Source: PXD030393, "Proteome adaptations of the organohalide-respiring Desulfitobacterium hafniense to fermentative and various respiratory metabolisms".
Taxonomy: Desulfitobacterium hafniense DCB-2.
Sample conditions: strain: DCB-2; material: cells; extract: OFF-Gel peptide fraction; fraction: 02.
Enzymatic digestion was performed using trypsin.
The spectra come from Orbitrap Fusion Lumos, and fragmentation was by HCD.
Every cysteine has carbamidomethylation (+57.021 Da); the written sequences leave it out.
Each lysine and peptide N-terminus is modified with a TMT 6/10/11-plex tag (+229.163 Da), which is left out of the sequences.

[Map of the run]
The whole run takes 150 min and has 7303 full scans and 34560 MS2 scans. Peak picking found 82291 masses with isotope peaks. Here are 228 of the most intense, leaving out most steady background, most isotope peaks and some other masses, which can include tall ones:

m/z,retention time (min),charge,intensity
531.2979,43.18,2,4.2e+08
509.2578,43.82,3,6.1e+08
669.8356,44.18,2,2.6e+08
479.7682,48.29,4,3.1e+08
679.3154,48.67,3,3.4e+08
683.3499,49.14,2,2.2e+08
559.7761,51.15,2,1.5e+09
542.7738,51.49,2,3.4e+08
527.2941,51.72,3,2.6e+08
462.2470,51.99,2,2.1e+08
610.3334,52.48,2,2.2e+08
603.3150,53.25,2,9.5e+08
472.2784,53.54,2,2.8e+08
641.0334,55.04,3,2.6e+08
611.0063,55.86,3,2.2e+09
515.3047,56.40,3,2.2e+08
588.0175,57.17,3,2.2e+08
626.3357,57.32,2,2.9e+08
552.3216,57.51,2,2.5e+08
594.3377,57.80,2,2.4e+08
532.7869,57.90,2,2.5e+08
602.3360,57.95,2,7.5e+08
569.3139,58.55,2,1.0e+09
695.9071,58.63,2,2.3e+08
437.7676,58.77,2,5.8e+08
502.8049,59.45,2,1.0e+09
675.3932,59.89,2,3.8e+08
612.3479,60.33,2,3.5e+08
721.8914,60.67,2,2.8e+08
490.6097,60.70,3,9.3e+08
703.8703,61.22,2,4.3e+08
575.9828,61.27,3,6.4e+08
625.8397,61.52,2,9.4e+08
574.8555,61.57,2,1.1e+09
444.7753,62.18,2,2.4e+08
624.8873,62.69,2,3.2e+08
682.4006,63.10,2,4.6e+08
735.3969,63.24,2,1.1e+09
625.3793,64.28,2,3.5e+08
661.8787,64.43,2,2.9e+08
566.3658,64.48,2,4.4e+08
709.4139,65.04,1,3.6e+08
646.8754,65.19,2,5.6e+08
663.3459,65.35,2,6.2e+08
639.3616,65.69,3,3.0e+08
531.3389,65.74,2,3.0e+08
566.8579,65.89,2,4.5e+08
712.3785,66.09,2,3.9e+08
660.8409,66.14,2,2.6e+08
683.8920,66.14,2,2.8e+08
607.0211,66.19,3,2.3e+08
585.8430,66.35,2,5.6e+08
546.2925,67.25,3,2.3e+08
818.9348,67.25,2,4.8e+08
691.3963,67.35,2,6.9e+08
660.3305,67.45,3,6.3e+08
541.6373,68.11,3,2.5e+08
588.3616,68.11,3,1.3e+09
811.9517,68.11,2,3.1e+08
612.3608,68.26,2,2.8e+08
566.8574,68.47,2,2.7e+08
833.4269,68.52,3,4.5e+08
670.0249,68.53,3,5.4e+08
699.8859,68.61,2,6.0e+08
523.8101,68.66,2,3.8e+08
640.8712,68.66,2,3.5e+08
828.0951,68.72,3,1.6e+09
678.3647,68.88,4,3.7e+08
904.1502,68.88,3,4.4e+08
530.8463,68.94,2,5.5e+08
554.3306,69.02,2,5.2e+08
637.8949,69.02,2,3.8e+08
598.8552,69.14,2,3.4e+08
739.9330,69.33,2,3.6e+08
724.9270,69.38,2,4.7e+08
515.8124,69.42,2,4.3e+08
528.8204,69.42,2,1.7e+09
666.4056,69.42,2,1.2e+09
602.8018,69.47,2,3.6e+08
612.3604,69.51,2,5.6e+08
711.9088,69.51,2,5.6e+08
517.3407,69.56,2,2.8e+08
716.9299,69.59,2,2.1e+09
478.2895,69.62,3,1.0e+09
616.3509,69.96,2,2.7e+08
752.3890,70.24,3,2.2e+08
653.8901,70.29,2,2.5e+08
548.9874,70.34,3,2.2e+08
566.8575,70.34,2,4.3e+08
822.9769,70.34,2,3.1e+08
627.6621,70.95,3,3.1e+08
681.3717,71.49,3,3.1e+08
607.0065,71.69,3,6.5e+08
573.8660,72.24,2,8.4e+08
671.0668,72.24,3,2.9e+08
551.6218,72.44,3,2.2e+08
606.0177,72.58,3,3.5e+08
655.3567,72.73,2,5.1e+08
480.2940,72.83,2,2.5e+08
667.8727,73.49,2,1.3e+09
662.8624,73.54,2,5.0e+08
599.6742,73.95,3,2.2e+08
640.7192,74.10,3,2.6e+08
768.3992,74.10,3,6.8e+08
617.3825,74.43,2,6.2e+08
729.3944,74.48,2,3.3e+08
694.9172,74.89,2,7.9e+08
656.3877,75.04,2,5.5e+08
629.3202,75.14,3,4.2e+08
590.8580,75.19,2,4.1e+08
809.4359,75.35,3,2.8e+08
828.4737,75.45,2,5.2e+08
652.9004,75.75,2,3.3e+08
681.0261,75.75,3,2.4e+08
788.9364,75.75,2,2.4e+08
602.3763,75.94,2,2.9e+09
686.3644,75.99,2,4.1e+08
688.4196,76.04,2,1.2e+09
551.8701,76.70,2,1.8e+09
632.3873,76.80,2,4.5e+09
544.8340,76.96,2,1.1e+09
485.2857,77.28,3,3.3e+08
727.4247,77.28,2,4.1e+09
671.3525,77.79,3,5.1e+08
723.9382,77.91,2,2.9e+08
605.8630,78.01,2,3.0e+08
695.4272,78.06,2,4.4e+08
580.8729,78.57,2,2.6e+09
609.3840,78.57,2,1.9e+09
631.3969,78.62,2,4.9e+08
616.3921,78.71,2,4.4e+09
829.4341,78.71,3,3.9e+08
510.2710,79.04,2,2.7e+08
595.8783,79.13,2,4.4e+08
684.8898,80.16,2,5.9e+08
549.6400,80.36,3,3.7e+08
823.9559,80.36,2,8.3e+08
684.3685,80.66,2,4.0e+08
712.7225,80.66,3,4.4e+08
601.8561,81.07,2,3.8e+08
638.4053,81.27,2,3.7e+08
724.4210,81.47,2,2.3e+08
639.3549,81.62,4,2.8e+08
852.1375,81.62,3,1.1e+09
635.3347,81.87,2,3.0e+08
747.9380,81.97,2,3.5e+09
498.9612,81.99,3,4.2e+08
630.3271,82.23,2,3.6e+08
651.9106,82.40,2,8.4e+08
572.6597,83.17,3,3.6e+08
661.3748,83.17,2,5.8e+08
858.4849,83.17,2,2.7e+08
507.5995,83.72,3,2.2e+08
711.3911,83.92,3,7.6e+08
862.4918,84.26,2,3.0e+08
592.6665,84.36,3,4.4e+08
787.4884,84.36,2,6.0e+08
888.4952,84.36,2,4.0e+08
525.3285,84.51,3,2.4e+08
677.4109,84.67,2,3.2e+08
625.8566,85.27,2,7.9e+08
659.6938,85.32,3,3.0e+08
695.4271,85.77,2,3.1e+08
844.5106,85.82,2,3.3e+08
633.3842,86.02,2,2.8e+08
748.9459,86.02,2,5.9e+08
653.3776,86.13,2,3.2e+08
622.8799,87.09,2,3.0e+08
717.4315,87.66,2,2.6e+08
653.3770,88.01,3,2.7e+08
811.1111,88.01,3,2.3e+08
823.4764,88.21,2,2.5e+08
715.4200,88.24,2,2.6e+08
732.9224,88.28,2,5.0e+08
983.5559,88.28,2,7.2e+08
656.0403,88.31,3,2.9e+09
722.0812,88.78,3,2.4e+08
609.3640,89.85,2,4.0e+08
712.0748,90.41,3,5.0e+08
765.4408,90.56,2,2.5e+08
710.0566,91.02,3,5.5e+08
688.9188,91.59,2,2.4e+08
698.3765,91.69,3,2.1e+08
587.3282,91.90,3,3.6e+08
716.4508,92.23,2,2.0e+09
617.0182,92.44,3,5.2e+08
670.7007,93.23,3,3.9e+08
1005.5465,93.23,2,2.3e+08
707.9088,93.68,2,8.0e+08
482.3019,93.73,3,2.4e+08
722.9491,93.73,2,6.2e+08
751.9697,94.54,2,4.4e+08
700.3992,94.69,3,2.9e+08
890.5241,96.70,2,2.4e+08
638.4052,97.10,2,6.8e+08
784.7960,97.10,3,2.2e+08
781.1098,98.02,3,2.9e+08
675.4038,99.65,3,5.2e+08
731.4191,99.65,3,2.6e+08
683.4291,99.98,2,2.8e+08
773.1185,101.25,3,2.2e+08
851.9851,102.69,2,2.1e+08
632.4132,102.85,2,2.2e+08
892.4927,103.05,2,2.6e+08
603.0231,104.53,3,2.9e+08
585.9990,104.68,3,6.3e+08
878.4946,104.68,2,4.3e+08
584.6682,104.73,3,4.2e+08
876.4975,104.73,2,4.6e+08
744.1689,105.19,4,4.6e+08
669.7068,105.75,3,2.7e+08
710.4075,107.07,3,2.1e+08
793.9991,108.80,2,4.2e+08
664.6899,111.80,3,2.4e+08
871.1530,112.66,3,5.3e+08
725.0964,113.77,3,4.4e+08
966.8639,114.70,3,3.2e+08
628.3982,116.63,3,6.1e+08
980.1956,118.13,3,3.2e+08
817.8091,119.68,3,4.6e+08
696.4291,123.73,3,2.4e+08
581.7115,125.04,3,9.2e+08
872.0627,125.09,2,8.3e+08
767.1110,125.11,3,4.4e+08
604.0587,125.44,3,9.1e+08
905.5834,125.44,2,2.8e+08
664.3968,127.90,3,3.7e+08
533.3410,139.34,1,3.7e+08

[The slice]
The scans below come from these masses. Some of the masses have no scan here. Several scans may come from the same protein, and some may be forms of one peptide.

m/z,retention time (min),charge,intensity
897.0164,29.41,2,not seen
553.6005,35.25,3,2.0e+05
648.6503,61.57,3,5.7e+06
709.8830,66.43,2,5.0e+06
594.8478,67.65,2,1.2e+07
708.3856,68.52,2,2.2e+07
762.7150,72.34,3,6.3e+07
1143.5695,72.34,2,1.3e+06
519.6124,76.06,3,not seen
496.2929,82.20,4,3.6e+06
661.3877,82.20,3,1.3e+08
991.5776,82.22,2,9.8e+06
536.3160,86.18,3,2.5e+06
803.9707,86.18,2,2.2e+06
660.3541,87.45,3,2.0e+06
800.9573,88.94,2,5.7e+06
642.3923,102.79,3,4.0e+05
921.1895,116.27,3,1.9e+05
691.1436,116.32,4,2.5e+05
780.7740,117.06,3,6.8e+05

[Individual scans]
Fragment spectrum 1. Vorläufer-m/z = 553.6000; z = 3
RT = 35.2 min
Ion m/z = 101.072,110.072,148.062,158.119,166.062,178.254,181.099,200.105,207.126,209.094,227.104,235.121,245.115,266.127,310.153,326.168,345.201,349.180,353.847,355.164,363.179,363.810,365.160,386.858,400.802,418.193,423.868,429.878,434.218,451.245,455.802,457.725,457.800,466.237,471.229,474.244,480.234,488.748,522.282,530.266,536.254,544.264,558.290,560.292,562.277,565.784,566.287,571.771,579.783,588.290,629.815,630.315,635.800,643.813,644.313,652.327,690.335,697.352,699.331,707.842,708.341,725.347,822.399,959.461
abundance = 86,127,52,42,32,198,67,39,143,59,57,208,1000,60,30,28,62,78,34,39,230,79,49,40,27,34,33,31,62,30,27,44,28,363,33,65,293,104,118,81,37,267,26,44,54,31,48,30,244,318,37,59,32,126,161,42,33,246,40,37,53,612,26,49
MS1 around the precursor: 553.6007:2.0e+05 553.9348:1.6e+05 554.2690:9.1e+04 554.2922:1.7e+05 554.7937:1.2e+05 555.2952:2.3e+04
Peaks accounted for: y1 = 148.062; y2 = 245.115; y9(2+) = 536.254; b1 = 345.201; b2 = 474.244; b3 = 588.290; b4 = 725.347; b4(2+) = 363.179; b5 = 822.399; b6 = 959.461; b6(2+) = 480.234; b7(2+) = 544.264; b8(2+) = 579.783; b9(2+) = 643.813; b10(2+) = 707.842; y2-18 = 227.104; y3-18 = 355.164; b6-18(2+) = 471.229; b10-17(2+) = 699.331; a3 = 560.292; a4 = 697.352; QA internal = 200.105; HP-28 internal = 207.126; HP internal = 235.121; HQ internal = 266.127; PHQA internal = 434.218; PHQAQ internal = 562.277; PHQAQQ internal = 690.335; imm(Q) = 101.072; imm(H) = 110.072; b9(2+) iso1 = 644.313; b10(2+) iso1 = 708.341
Rank 1: DENHPHQAQQPE
Certainty: near certain
Protein: Large ribosomal subunit protein uL13 (rplM, B8FW04)

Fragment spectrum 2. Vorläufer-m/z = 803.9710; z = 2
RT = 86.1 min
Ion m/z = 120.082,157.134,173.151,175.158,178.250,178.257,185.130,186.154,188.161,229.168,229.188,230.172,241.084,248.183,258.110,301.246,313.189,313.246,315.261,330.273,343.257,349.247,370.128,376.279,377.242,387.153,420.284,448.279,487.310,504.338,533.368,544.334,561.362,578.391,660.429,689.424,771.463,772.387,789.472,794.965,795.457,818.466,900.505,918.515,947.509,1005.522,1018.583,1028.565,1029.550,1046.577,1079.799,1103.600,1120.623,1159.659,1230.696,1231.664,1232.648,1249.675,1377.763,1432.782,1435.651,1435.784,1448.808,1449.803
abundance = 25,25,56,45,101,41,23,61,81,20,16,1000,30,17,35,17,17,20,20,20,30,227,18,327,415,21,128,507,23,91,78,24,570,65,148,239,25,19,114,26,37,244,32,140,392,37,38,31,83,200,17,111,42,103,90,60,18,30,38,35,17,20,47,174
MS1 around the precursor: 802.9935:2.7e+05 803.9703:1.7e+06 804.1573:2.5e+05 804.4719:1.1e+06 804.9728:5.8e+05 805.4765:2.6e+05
Peaks accounted for: y1 = 376.279; y2 = 504.338; y4 = 660.429; y5 = 789.472; y6 = 918.515; y8 = 1159.659; y9 = 1230.696; b1 = 377.242; b2 = 448.279; b3 = 561.362; b4 = 689.424; b5 = 818.466; b6 = 947.509; b7 = 1046.577; b8 = 1103.600; b9 = 1231.664; y2-17 = 487.310; y3-17 = 544.334; y5-18 = 771.463; y6-18 = 900.505; b7-18 = 1028.565; b7-17 = 1029.550; a1 = 349.247; a2 = 420.284; a3 = 533.368; a7 = 1018.583; prec-18(2+) = 794.965; prec-17(2+) = 795.457; AL-28 internal = 157.134; AL internal = 185.130; QE internal = 258.110; ALQ internal = 313.189; QEE internal = 387.153; imm(F) = 120.082; cleaved tag = 230.172
Rank 1: FALQEEVGQK
Certainty: near certain
Protein: Nickel import system ATP-binding protein NikD (Dhaf_1274, B8G213)

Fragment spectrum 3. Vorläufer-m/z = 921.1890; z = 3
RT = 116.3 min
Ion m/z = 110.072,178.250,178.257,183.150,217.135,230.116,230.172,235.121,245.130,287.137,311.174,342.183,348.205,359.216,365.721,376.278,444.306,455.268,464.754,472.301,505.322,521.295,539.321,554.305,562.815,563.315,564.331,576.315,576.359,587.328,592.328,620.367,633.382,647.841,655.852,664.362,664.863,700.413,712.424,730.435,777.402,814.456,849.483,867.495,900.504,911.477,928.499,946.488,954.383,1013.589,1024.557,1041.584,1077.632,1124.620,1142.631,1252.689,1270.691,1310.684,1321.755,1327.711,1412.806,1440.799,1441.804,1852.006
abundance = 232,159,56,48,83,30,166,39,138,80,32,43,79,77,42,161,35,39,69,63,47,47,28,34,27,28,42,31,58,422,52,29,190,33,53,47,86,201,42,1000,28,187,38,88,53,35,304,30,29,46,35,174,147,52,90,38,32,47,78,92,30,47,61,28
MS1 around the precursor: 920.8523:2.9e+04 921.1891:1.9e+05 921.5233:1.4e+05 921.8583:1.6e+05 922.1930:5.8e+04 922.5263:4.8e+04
Peaks accounted for: y1 = 376.278; y2 = 505.322; y3 = 576.359; y4 = 633.382; y5 = 730.435; y5(2+) = 365.721; y6 = 867.495; y8 = 1077.632; y8(2+) = 539.321; y10 = 1321.755; b1 = 359.216; b2 = 472.301; b3 = 587.328; b4 = 700.413; b5 = 814.456; b6 = 928.499; b7 = 1041.584; b8 = 1142.631; b9 = 1270.691; b10 = 1327.711; b11 = 1440.799; y5-18 = 712.424; y6-18 = 849.483; b6-17 = 911.477; b7-17 = 1024.557; b8-18 = 1124.620; b9-18 = 1252.689; b10-17 = 1310.684; a2 = 444.306; a6 = 900.504; a7 = 1013.589; a11 = 1412.806; PF-28 internal = 217.135; TQ internal = 230.116; HP internal = 235.121; PF internal = 245.130; TQG internal = 287.137; PFP internal = 342.183; PLH internal = 348.205; LPFP internal = 455.268; PFPLH internal = 592.328; imm(H) = 110.072; cleaved tag = 230.172; b11 iso1 = 1441.804
Rank 1: EIDINNLTQGLPFPLHPGAEK
Certainty: near certain
Protein: TRAP transporter solute receptor, TAXI family (Dhaf_0619, B8FV39)

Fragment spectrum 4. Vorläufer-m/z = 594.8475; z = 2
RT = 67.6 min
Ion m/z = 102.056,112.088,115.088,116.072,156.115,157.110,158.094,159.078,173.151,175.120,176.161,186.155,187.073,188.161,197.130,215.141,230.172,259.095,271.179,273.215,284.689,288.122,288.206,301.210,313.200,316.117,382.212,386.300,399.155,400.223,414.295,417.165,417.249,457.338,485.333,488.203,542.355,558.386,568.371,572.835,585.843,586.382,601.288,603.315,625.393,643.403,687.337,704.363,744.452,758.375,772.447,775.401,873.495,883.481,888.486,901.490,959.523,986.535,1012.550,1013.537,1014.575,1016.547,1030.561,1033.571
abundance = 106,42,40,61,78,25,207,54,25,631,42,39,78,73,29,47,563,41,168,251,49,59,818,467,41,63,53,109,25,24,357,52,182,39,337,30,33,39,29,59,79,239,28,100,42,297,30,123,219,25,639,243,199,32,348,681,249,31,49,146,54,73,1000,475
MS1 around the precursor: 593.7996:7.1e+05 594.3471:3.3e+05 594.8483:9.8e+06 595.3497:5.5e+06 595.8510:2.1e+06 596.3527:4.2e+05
Peaks accounted for: y1 = 175.120; y2 = 288.206; y3 = 417.249; y5 = 603.315; y6 = 704.363; y7 = 775.401; y8 = 888.486; b1 = 301.210; b2 = 414.295; b3 = 485.333; b4 = 586.382; b5 = 643.403; b6 = 772.447; b7 = 901.490; b8 = 1014.575; y1-18 = 157.110; y1-17 = 158.094; y2-17 = 271.179; y3-17 = 400.223; y6-17 = 687.337; y7-17 = 758.375; b4-18 = 568.371; b5-18 = 625.393; b7-18 = 883.481; a1 = 273.215; a2 = 386.300; a3 = 457.338; a4 = 558.386; a6 = 744.452; a7 = 873.495; prec-18(2+) = 585.843; TG internal = 159.078; GE internal = 187.073; EE internal = 259.095; TGE internal = 288.122; GEE internal = 316.117; TGEE internal = 417.165; imm(E) = 102.056; imm(R-17) = 112.088; cleaved tag = 230.172
Rank 1: ALATGEELR
Certainty: near certain
Protein: PAS modulated sigma54 specific transcriptional regulator, Fis family (Dhaf_2866, B8FXH0)

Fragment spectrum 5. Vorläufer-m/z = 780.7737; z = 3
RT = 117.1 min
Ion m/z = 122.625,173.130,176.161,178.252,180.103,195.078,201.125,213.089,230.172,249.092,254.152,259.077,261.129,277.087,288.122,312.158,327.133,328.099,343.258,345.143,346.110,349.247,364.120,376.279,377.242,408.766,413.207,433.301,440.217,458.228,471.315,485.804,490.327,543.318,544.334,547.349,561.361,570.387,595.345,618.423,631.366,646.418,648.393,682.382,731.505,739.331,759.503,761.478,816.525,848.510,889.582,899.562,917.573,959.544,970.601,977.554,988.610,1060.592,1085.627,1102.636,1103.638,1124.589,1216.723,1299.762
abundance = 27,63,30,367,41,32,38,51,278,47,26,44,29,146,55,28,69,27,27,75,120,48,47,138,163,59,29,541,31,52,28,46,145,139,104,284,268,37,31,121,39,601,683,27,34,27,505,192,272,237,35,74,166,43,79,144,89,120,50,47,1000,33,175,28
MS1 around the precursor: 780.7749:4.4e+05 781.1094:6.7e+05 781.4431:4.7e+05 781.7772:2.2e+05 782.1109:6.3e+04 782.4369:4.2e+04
Peaks accounted for: y1 = 376.279; y2 = 433.301; y3 = 561.361; y4 = 648.393; y5 = 761.478; y6 = 848.510; y7 = 977.554; y8 = 1124.589; b1 = 377.242; b2 = 490.327; b3 = 547.349; b4 = 646.418; b5 = 759.503; b6 = 816.525; b7 = 917.573; b8 = 988.610; b9 = 1103.638; b10 = 1216.723; y3-17 = 544.334; y4-17 = 631.366; y7-18 = 959.544; y8-64 = 1060.592; b7-18 = 899.562; b8-18 = 970.601; b9-18 = 1085.627; b11-64 = 1299.762; a1 = 349.247; a4 = 618.423; a5 = 731.505; a7 = 889.582; SL-28 internal = 173.130; SL internal = 201.125; M(+15.99)E-28 internal = 249.092; M(+15.99)E-18 internal = 259.077; IM(+15.99) internal = 261.129; M(+15.99)E internal = 277.087; TAD internal = 288.122; GTAD internal = 345.143; M(+15.99)ES-18 internal = 346.110; M(+15.99)ES internal = 364.120; cleaved tag = 230.172
Rank 1: FLGVLGTADIM(+15.99)ESLSQGK
Certainty: near certain
Protein: PAS modulated sigma54 specific transcriptional regulator, Fis family (Dhaf_2866, B8FXH0)

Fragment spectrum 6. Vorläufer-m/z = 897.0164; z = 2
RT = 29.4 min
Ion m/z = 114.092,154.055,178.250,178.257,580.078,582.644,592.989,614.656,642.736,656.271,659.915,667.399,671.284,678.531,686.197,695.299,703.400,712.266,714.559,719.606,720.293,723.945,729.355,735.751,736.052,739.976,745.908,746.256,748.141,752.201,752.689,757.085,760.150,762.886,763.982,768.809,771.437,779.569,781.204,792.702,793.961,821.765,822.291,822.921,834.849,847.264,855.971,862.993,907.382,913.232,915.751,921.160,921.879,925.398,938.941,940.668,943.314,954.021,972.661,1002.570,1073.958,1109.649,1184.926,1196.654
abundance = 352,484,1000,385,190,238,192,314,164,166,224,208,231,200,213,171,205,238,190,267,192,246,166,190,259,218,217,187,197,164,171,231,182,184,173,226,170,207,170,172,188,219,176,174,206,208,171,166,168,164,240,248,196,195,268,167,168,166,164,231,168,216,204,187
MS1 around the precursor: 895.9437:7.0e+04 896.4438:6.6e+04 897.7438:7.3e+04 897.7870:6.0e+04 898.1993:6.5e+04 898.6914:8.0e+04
Peaks accounted for: nothing assigned
Rank 1: no peptide assigned

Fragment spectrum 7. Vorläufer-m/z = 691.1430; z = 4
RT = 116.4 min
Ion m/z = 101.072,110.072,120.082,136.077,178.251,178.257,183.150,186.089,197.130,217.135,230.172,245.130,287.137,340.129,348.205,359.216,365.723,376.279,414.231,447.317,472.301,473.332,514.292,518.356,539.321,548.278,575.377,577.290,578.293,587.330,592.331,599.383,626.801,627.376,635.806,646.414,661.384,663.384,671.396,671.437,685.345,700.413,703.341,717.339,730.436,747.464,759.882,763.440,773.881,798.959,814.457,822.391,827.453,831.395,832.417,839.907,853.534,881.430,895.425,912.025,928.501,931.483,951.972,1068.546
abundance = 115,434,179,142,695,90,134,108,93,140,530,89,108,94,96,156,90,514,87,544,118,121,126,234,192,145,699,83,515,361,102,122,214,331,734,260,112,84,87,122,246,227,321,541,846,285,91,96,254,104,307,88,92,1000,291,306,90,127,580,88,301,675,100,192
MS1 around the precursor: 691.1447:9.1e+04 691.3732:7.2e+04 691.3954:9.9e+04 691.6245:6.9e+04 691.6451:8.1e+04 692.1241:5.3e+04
The same neutral mass as scan 3, at another charge and at about the same time. Shared peaks include scan 3's b3, b4, b5, b6, y1, y5, y5(2+) and y8(2+).
Peaks accounted for: y1 = 376.279; y5 = 730.436; y5(2+) = 365.723; y8(2+) = 539.321; y10(2+) = 661.384; b1 = 359.216; b2 = 472.301; b3 = 587.330; b4 = 700.413; b5 = 814.457; b6 = 928.501; TQG internal = 287.137; PLH internal = 348.205; PFPLH internal = 592.331; imm(Q) = 101.072; imm(H) = 110.072; imm(F) = 120.082; cleaved tag = 230.172
Rank 1: EIDINNLTQGLPFPLHPGAEK
Certainty: near certain
Protein: TRAP transporter solute receptor, TAXI family (Dhaf_0619, B8FV39)

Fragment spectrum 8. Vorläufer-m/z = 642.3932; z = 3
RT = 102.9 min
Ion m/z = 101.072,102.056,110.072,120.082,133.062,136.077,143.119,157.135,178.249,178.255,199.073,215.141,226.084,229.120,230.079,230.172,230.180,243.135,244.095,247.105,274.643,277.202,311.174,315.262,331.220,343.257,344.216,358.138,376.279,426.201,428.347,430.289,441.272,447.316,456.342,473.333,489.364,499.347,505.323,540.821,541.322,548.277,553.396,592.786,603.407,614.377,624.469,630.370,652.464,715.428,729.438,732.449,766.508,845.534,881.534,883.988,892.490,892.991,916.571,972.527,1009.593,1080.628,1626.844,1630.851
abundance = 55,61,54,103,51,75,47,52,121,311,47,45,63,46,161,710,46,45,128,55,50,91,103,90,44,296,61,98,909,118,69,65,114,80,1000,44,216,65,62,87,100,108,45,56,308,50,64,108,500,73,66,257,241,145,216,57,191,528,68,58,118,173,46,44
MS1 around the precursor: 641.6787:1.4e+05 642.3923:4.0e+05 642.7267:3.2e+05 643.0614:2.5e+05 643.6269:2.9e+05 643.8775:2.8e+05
Peaks accounted for: y1 = 376.279; y2 = 489.364; y3 = 603.407; y4 = 732.449; y5 = 845.534; y6 = 916.571; b1 = 343.257; b2 = 456.342; b3 = 553.396; b4 = 652.464; b5 = 766.508; b6 = 881.534; b7 = 1009.593; b8 = 1080.628; y4-17 = 715.428; a1 = 315.262; a2 = 428.347; a4 = 624.469; IE-28 internal = 215.141; ND internal = 230.079; IE internal = 243.135; DQ internal = 244.095; PVN internal = 311.174; NDQ internal = 358.138; PVND internal = 426.201; imm(Q) = 101.072; imm(E) = 102.056; cleaved tag = 230.172
Rank 1: LLPVNDQAIENIK
Certainty: near certain
Protein: TRAP transporter solute receptor, TAXI family (Dhaf_0619, B8FV39)

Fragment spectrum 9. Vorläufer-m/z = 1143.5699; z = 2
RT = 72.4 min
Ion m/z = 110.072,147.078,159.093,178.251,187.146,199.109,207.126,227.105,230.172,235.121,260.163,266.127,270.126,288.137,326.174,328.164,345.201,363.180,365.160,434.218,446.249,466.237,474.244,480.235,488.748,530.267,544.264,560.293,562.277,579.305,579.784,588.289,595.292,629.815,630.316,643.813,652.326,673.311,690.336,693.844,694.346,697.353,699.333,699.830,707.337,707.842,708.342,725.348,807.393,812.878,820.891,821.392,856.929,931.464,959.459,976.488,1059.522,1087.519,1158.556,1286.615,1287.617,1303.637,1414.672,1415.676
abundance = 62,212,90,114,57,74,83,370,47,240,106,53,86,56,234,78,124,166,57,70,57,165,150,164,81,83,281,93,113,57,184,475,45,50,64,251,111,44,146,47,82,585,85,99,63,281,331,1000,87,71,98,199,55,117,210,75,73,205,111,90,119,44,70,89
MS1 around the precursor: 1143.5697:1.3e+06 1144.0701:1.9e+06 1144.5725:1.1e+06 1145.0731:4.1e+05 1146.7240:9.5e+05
Compared with scan 1, this peptide measures about 627.35 Da heavier. Recurring here: that scan's b1, b2, b3, b4, b6, b8(2+), b9(2+) and b10(2+).
Peaks accounted for: y1 = 147.078; y2 = 260.163; b1 = 345.201; b2 = 474.244; b3 = 588.289; b4 = 725.348; b6 = 959.459; b7 = 1087.519; b8 = 1158.556; b8(2+) = 579.784; b9 = 1286.615; b9(2+) = 643.813; b10 = 1414.672; b10(2+) = 707.842; b12(2+) = 820.891; y4-17 = 530.267; b4-18 = 707.337; b10-17(2+) = 699.333; a2 = 446.249; a3 = 560.293; a4 = 697.353; a6 = 931.464; a7 = 1059.522; PE-28 internal = 199.109; HP-28 internal = 207.126; PE internal = 227.105; HP internal = 235.121; HQ internal = 266.127; WT-18 internal = 270.126; WT internal = 288.137; PEV internal = 326.174; QAQ internal = 328.164; PHQ internal = 363.180; PHQA internal = 434.218; PHQAQ internal = 562.277; PHQAQQ internal = 690.336; imm(H) = 110.072; imm(W) = 159.093; cleaved tag = 230.172; b10-17(2+) iso1 = 699.830; b10(2+) iso1 = 708.342; b9 iso1 = 1287.617; b10 iso1 = 1415.676
Rank 1: DENHPHQAQQPEVWTIQ
Certainty: near certain
Protein: Large ribosomal subunit protein uL13 (rplM, B8FW04)

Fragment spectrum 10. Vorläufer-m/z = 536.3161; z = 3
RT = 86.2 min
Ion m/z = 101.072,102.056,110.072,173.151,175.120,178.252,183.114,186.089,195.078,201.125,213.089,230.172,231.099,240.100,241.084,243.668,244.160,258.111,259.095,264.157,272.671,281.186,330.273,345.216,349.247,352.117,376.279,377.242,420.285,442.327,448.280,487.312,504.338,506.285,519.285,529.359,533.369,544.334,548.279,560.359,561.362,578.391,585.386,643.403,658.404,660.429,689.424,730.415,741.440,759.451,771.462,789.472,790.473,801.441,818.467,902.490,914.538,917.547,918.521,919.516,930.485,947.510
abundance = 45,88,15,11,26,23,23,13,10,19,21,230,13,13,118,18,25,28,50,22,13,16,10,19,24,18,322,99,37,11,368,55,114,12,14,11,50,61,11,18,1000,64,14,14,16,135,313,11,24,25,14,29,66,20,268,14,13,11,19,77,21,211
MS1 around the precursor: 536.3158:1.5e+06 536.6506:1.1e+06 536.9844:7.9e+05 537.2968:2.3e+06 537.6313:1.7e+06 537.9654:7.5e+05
Same neutral mass as scan 2, in a different charge state and at about the same time. The peaks in common include scan 2's b4, b5, b6, y1, y2, y4, y5 and y6.
Peaks accounted for: y1 = 376.279; y2 = 504.338; y3(2+) = 281.186; y4 = 660.429; y5 = 789.472; y6 = 918.521; b1 = 377.242; b2 = 448.280; b3 = 561.362; b4 = 689.424; b5 = 818.467; b6 = 947.510; y2-17 = 487.312; y2-17(2+) = 244.160; y3-17 = 544.334; y3-17(2+) = 272.671; y4-17 = 643.403; y5-18 = 771.462; b5-17 = 801.441; b6-17 = 930.485; a1 = 349.247; a2 = 420.285; a3 = 533.369; a5 = 790.473; a6 = 919.516; GQ internal = 186.089; EE-28 internal = 231.099; QE-18 internal = 240.100; EE-18 internal = 241.084; QE internal = 258.111; EE internal = 259.095; imm(Q) = 101.072; imm(E) = 102.056; cleaved tag = 230.172
Rank 1: FALQEEVGQK
Certainty: near certain
Protein: Nickel import system ATP-binding protein NikD (Dhaf_1274, B8G213)

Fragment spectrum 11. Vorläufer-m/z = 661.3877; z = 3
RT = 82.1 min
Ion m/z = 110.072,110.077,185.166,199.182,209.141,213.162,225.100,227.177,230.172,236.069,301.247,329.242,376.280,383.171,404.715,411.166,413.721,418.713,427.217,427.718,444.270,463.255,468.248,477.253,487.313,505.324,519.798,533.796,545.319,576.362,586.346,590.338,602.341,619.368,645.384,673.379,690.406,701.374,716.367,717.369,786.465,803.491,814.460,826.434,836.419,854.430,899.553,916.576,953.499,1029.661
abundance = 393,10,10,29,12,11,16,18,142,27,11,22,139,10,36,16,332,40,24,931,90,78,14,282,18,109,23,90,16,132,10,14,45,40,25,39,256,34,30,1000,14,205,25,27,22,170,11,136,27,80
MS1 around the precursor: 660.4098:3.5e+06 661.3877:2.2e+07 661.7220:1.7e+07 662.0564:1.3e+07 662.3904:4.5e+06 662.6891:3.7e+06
Peaks accounted for: y1 = 376.280; y2 = 505.324; y3 = 576.362; y4 = 690.406; y5 = 803.491; y6 = 916.576; y7 = 1029.661; b1 = 329.242; b2 = 444.270; b3 = 545.319; b4 = 602.341; b5 = 717.369; b6 = 854.430; b6(2+) = 427.718; b7 = 953.499; b7(2+) = 477.253; b8(2+) = 533.796; b9(2+) = 590.338; y2-18 = 487.313; y4-17 = 673.379; y5-17 = 786.465; y6-17 = 899.553; b6-18 = 836.419; b6-18(2+) = 418.713; b7-18(2+) = 468.248; a1 = 301.247; a6 = 826.434; VI-28 internal = 185.166; II-28 internal = 199.182; VI internal = 213.162; II internal = 227.177; TGDH internal = 411.166; imm(H) = 110.072; cleaved tag = 230.172
Rank 1: VDTGDHVIIINAEK
Certainty: near certain
Protein: Large ribosomal subunit protein uL13 (rplM, B8FW04)

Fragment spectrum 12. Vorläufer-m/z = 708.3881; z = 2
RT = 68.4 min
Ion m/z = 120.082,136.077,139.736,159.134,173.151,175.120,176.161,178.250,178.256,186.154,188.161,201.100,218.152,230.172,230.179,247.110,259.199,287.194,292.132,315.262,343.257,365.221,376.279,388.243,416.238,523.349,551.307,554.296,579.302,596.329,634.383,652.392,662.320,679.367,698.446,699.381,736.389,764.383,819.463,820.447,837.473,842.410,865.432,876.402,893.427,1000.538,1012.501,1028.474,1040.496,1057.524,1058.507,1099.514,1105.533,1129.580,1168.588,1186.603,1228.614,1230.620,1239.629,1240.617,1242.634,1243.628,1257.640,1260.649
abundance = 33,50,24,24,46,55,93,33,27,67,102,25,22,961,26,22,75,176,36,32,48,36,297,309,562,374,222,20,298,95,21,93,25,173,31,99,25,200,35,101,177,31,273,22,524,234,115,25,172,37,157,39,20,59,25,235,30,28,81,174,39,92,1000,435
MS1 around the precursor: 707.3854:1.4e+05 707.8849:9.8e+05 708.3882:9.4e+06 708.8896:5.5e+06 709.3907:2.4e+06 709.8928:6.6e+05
Peaks accounted for: y1 = 376.279; y2 = 523.349; y3 = 652.392; y5 = 837.473; y6 = 1000.538; y7 = 1129.580; b1 = 287.194; b2 = 416.238; b3 = 579.302; b5 = 764.383; b6 = 893.427; b7 = 1040.496; y3-18 = 634.383; y5-18 = 819.463; y5-17 = 820.447; b6-17 = 876.402; a1 = 259.199; a2 = 388.243; a3 = 551.307; a5 = 736.389; a6 = 865.432; a7 = 1012.501; prec-18(2+) = 699.381; YQ internal = 292.132; imm(F) = 120.082; imm(Y) = 136.077; cleaved tag = 230.172
Rank 1: GEYQGEFK
Certainty: near certain
Protein: PAS modulated sigma54 specific transcriptional regulator, Fis family (Dhaf_2866, B8FXH0)

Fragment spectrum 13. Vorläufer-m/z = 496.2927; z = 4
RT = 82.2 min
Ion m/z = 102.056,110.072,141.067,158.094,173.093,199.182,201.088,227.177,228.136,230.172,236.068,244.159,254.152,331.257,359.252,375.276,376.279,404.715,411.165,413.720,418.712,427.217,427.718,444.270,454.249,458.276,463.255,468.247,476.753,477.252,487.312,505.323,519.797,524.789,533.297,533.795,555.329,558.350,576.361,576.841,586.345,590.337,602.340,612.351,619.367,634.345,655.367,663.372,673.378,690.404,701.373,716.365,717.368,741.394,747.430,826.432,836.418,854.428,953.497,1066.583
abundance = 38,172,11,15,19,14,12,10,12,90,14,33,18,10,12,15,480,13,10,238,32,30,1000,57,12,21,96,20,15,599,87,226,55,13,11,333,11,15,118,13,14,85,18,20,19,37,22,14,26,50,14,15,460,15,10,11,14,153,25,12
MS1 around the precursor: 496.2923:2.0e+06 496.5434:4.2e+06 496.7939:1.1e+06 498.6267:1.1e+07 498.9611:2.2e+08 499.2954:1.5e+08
The same neutral mass as scan 11, at another charge and at about the same time. The peaks in common include that scan's b7, b7(2+), b8(2+), b9(2+), y1, y2, y3 and y4.
Peaks accounted for: y1 = 376.279; y2 = 505.323; y3 = 576.361; y4 = 690.404; b2 = 444.270; b4 = 602.340; b5 = 717.368; b6 = 854.428; b6(2+) = 427.718; b7 = 953.497; b7(2+) = 477.252; b8 = 1066.583; b8(2+) = 533.795; b9(2+) = 590.337; y1-17 = 359.252; y2-18 = 487.312; y2-18(2+) = 244.159; y3-18 = 558.350; y4-17 = 673.378; b6-18 = 836.418; b6-18(2+) = 418.712; b7-18(2+) = 468.247; b8-18(2+) = 524.789; a6 = 826.432; AE-28 internal = 173.093; II-28 internal = 199.182; AE internal = 201.088; II internal = 227.177; IN internal = 228.136; TGDH internal = 411.165; imm(E) = 102.056; imm(H) = 110.072; cleaved tag = 230.172
Rank 1: VDTGDHVIIINAEK
Certainty: near certain
Protein: Large ribosomal subunit protein uL13 (rplM, B8FW04)

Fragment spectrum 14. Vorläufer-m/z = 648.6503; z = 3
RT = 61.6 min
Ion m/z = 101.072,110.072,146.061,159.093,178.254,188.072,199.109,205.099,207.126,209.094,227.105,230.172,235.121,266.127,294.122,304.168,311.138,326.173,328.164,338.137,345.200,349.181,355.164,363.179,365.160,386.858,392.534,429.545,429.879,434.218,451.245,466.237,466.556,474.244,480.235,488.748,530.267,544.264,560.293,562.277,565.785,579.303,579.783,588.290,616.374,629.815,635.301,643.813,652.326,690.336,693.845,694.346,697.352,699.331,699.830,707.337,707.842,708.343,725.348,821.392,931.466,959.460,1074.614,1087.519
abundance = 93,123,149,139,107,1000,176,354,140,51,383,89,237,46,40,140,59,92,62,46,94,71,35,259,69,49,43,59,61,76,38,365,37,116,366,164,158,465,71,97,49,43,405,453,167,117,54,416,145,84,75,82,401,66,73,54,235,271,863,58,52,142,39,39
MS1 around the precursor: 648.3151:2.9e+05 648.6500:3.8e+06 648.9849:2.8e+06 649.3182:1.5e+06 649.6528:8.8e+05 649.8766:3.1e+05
Compared with scan 1, this peptide measures about 285.15 Da heavier. Recurring here: that scan's b4, b4(2+), b6, b6(2+), b7(2+), b8(2+), b9(2+) and b10(2+). Shifted by that mass: that scan's y2 to 530.267 (y4 here).
Peaks accounted for: y1 = 205.099; y2 = 304.168; y4 = 530.267; b1 = 345.200; b2 = 474.244; b3 = 588.290; b4 = 725.348; b4(2+) = 363.179; b6 = 959.460; b6(2+) = 480.235; b7 = 1087.519; b7(2+) = 544.264; b8(2+) = 579.783; b9(2+) = 643.813; b10(2+) = 707.842; b4-18 = 707.337; b9-17(2+) = 635.301; b10-17(2+) = 699.331; a3 = 560.293; a4 = 697.352; a6 = 931.466; PE-28 internal = 199.109; HP-28 internal = 207.126; PE-18 internal = 209.094; PE internal = 227.105; HP internal = 235.121; HQ internal = 266.127; PEV internal = 326.173; QAQ internal = 328.164; QPE internal = 355.164; PHQA internal = 434.218; PHQAQ internal = 562.277; PHQAQQ internal = 690.336; imm(Q) = 101.072; imm(H) = 110.072; imm(W) = 159.093; cleaved tag = 230.172; b10-17(2+) iso1 = 699.830; b10(2+) iso1 = 708.343
Rank 1: DENHPHQAQQPEVW
Certainty: near certain
Protein: Large ribosomal subunit protein uL13 (rplM, B8FW04)

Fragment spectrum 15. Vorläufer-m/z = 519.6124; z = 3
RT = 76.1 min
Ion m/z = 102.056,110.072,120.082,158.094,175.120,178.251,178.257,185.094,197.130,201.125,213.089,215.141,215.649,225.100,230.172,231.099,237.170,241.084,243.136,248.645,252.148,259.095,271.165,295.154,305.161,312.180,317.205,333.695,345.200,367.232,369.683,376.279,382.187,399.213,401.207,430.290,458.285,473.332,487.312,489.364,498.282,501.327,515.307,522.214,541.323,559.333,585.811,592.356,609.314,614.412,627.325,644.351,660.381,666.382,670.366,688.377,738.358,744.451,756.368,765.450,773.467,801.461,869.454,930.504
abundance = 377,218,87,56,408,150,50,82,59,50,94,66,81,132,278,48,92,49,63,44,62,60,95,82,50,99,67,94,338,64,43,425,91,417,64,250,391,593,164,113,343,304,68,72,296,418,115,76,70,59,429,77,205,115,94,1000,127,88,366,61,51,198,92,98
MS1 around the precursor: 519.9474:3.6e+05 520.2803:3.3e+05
Peaks accounted for: y1 = 175.120; y2 = 312.180; y3 = 399.213; y4 = 498.282; y5 = 627.325; y6 = 756.368; y7 = 869.454; b1 = 345.200; b2 = 458.285; b3 = 559.333; b4 = 688.377; b5 = 801.461; b6 = 930.504; y1-17 = 158.094; y2-17 = 295.154; y3-17 = 382.187; y5-18 = 609.314; y5-18(2+) = 305.161; y6-18 = 738.358; y6-18(2+) = 369.683; b3-18 = 541.323; b4-18 = 670.366; a1 = 317.205; a2 = 430.290; a4 = 660.381; a5 = 773.467; IT-18 internal = 197.130; TE-18 internal = 213.089; IT internal = 215.141; SH internal = 225.100; TE internal = 231.099; EE-18 internal = 241.084; EL internal = 243.136; EE internal = 259.095; imm(E) = 102.056; imm(H) = 110.072; cleaved tag = 230.172
Rank 1: DITELEEVSHR
Certainty: near certain
Protein: PAS modulated sigma54 specific transcriptional regulator, Fis family (Dhaf_2866, B8FXH0)

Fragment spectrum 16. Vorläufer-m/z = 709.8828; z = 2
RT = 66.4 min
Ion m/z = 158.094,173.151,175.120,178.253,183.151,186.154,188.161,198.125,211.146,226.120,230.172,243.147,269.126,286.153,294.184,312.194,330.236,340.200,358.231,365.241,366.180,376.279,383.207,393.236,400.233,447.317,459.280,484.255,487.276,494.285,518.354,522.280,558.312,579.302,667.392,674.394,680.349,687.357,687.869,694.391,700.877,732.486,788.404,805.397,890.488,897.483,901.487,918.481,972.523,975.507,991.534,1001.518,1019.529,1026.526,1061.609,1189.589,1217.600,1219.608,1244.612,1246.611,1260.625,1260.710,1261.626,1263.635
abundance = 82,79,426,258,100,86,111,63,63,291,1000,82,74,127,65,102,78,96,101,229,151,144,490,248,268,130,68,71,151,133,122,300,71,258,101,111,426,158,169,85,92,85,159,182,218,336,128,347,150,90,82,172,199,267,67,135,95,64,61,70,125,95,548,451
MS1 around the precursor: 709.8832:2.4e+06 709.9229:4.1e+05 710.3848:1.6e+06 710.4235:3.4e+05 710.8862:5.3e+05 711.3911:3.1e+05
Peaks accounted for: y1 = 175.120; y3 = 400.233; y8 = 897.483; y9 = 1026.526; b1 = 393.236; b2 = 522.280; b3 = 579.302; b5 = 805.397; b6 = 918.481; b7 = 1019.529; y1-17 = 158.094; y2-17 = 286.153; y3-17 = 383.207; y4-17 = 484.255; y6-17 = 694.391; b7-18 = 1001.518; a1 = 365.241; a2 = 494.285; a6 = 890.488; a7 = 991.534; prec-18(2+) = 700.877; PLT-18 internal = 294.184; PLT internal = 312.194; cleaved tag = 230.172
Rank 1: YEGEPLTPQR
Certainty: near certain
Protein: Nickel import system ATP-binding protein NikD (Dhaf_1274, B8G213)

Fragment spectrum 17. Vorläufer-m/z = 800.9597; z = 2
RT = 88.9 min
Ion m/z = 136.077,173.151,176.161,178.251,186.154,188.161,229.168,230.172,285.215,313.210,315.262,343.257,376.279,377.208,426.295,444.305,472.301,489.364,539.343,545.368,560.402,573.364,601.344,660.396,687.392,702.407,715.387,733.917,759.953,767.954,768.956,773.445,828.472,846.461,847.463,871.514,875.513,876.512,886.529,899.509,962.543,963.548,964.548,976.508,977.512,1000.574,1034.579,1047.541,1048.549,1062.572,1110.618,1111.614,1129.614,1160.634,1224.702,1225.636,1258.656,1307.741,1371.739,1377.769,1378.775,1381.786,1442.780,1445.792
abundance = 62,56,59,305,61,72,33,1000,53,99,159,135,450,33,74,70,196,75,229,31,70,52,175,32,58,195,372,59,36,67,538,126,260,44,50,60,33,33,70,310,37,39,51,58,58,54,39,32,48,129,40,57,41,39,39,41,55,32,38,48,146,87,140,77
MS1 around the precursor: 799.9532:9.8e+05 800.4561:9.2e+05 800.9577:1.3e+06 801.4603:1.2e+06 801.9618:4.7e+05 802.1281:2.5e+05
Peaks accounted for: y1 = 376.279; y2 = 539.343; y3 = 702.407; y4 = 773.445; y5 = 886.529; y6 = 1000.574; y7 = 1129.614; y8 = 1258.656; b1 = 343.257; b2 = 472.301; b3 = 601.344; b4 = 715.387; b5 = 828.472; b6 = 899.509; b7 = 1062.572; b8 = 1225.636; y7-18 = 1111.614; a1 = 315.262; a2 = 444.305; a4 = 687.392; a6 = 871.514; a7 = 1034.579; imm(Y) = 136.077; cleaved tag = 230.172
Rank 1: LEENLAYYK
Certainty: near certain
Protein: PAS modulated sigma54 specific transcriptional regulator, Fis family (Dhaf_2866, B8FXH0)

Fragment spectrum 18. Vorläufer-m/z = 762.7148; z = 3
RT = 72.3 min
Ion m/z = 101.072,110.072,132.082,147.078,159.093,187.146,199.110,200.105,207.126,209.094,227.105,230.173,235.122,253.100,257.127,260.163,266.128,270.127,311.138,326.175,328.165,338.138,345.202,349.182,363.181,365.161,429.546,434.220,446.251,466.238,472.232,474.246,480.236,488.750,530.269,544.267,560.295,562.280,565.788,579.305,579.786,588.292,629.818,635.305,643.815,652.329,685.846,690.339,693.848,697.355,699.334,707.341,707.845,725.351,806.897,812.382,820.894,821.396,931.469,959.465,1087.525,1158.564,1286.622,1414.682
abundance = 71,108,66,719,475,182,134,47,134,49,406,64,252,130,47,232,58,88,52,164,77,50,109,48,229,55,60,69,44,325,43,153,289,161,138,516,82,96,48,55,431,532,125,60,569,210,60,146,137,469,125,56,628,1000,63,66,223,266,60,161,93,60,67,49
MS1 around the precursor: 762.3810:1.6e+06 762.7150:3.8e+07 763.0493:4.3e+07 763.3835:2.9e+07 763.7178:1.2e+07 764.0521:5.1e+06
The same neutral mass as scan 9, at another charge and at about the same time. Recurring here: that scan's b8(2+), b9, b9(2+), b10, b10(2+), b12(2+), y1 and y2.
Peaks accounted for: y1 = 147.078; y2 = 260.163; b1 = 345.202; b2 = 474.246; b3 = 588.292; b4 = 725.351; b4(2+) = 363.181; b6 = 959.465; b6(2+) = 480.236; b7 = 1087.525; b7(2+) = 544.267; b8 = 1158.564; b8(2+) = 579.786; b9 = 1286.622; b9(2+) = 643.815; b10 = 1414.682; b10(2+) = 707.845; b12(2+) = 820.894; y4-17 = 530.269; b4-18 = 707.341; b9-17(2+) = 635.305; b10-17(2+) = 699.334; b12-17(2+) = 812.382; a2 = 446.251; a3 = 560.295; a4 = 697.355; a6 = 931.469; PE-28 internal = 199.110; QA internal = 200.105; HP-28 internal = 207.126; PE-18 internal = 209.094; PE internal = 227.105; HP internal = 235.122; QQ internal = 257.127; HQ internal = 266.128; PEV internal = 326.175; QAQ internal = 328.165; PHQA internal = 434.220; PHQAQ internal = 562.280; PHQAQQ internal = 690.339; imm(Q) = 101.072; imm(H) = 110.072; imm(W) = 159.093; cleaved tag = 230.173; b12(2+) iso1 = 821.396
Rank 1: DENHPHQAQQPEVWTIQ
Certainty: near certain
Protein: Large ribosomal subunit protein uL13 (rplM, B8FW04)

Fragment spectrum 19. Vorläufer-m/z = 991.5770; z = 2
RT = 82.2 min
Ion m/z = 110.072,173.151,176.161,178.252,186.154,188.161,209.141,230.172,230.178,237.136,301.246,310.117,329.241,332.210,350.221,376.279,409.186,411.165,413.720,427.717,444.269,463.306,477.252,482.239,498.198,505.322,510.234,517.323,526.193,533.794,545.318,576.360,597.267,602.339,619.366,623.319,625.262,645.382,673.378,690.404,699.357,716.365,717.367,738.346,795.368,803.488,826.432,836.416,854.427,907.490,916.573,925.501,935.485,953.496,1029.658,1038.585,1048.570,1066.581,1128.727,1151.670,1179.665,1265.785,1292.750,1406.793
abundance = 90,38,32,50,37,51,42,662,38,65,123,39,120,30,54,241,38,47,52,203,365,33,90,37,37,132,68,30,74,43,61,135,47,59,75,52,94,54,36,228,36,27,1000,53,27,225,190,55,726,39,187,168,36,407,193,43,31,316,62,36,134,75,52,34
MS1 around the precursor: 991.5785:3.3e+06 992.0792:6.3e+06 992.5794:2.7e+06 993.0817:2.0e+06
The same neutral mass as scan 11, at another charge and at about the same time. Shared peaks include scan 11's b8(2+), y1, y2, y3, y4, y5, y6 and y7.
Peaks accounted for: y1 = 376.279; y2 = 505.322; y3 = 576.360; y4 = 690.404; y5 = 803.488; y6 = 916.573; y7 = 1029.658; y8 = 1128.727; y9 = 1265.785; b1 = 329.241; b2 = 444.269; b3 = 545.318; b4 = 602.339; b5 = 717.367; b6 = 854.427; b7 = 953.496; b7(2+) = 477.252; b8 = 1066.581; b8(2+) = 533.794; b9 = 1179.665; b10 = 1292.750; b11 = 1406.793; y4-17 = 673.378; b5-18 = 699.357; b6-18 = 836.416; b7-18 = 935.485; b8-18 = 1048.570; a1 = 301.246; a3 = 517.323; a6 = 826.432; a7 = 925.501; a8 = 1038.585; a9 = 1151.670; HV-28 internal = 209.141; HV internal = 237.136; GDH internal = 310.117; HVI internal = 350.221; GDHV internal = 409.186; TGDH internal = 411.165; HVII internal = 463.306; imm(H) = 110.072; cleaved tag = 230.172
Rank 1: VDTGDHVIIINAEK
Certainty: near certain
Protein: Large ribosomal subunit protein uL13 (rplM, B8FW04)

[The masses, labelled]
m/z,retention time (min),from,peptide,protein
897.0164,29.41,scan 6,unlabelled,-
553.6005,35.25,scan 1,DENHPHQAQQPE,rplM
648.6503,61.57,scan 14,DENHPHQAQQPEVW,rplM
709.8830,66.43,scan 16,YEGEPLTPQR,Nickel import system ATP-binding protein NikD (B8G213)
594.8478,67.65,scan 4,ALATGEELR,"PAS modulated sigma54 specific transcriptional regulator, Fis family (B8FXH0)"
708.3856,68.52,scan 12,GEYQGEFK,"PAS modulated sigma54 specific transcriptional regulator, Fis family (B8FXH0)"
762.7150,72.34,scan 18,DENHPHQAQQPEVWTIQ,rplM
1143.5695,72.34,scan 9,DENHPHQAQQPEVWTIQ,rplM
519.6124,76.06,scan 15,DITELEEVSHR,"PAS modulated sigma54 specific transcriptional regulator, Fis family (B8FXH0)"
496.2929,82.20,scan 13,VDTGDHVIIINAEK,rplM
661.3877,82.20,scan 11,VDTGDHVIIINAEK,rplM
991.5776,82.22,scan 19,VDTGDHVIIINAEK,rplM
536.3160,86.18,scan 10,FALQEEVGQK,Nickel import system ATP-binding protein NikD (B8G213)
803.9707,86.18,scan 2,FALQEEVGQK,Nickel import system ATP-binding protein NikD (B8G213)
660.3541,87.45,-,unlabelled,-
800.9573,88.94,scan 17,LEENLAYYK,"PAS modulated sigma54 specific transcriptional regulator, Fis family (B8FXH0)"
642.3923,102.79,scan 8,LLPVNDQAIENIK,"TRAP transporter solute receptor, TAXI family (B8FV39)"
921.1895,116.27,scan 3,EIDINNLTQGLPFPLHPGAEK,"TRAP transporter solute receptor, TAXI family (B8FV39)"
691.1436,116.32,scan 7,EIDINNLTQGLPFPLHPGAEK,"TRAP transporter solute receptor, TAXI family (B8FV39)"
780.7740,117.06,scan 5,FLGVLGTADIM(+15.99)ESLSQGK,"PAS modulated sigma54 specific transcriptional regulator, Fis family (B8FXH0)"

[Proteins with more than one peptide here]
- Scans 1, 9, 11, 13, 14, 18 and 19: 4 peptides of Large ribosomal subunit protein uL13 (rplM, B8FW04). These scans cover residues 48-61 and 127-143 of its 143 residues.
- Scans 2, 10 and 16: 2 peptides of Nickel import system ATP-binding protein NikD (Dhaf_1274, B8G213). These scans cover residues 74-83 and 129-138 of its 303 residues.
- Scans 3, 7 and 8: 2 peptides of TRAP transporter solute receptor, TAXI family (Dhaf_0619, B8FV39). These scans cover residues 229-241 and 308-328 of its 337 residues.
- Scans 4, 5, 12, 15 and 17: 5 peptides of PAS modulated sigma54 specific transcriptional regulator, Fis family (Dhaf_2866, B8FXH0). These scans cover residues 54-71, 117-124, 198-206, 239-249 and 372-380 of its 703 residues.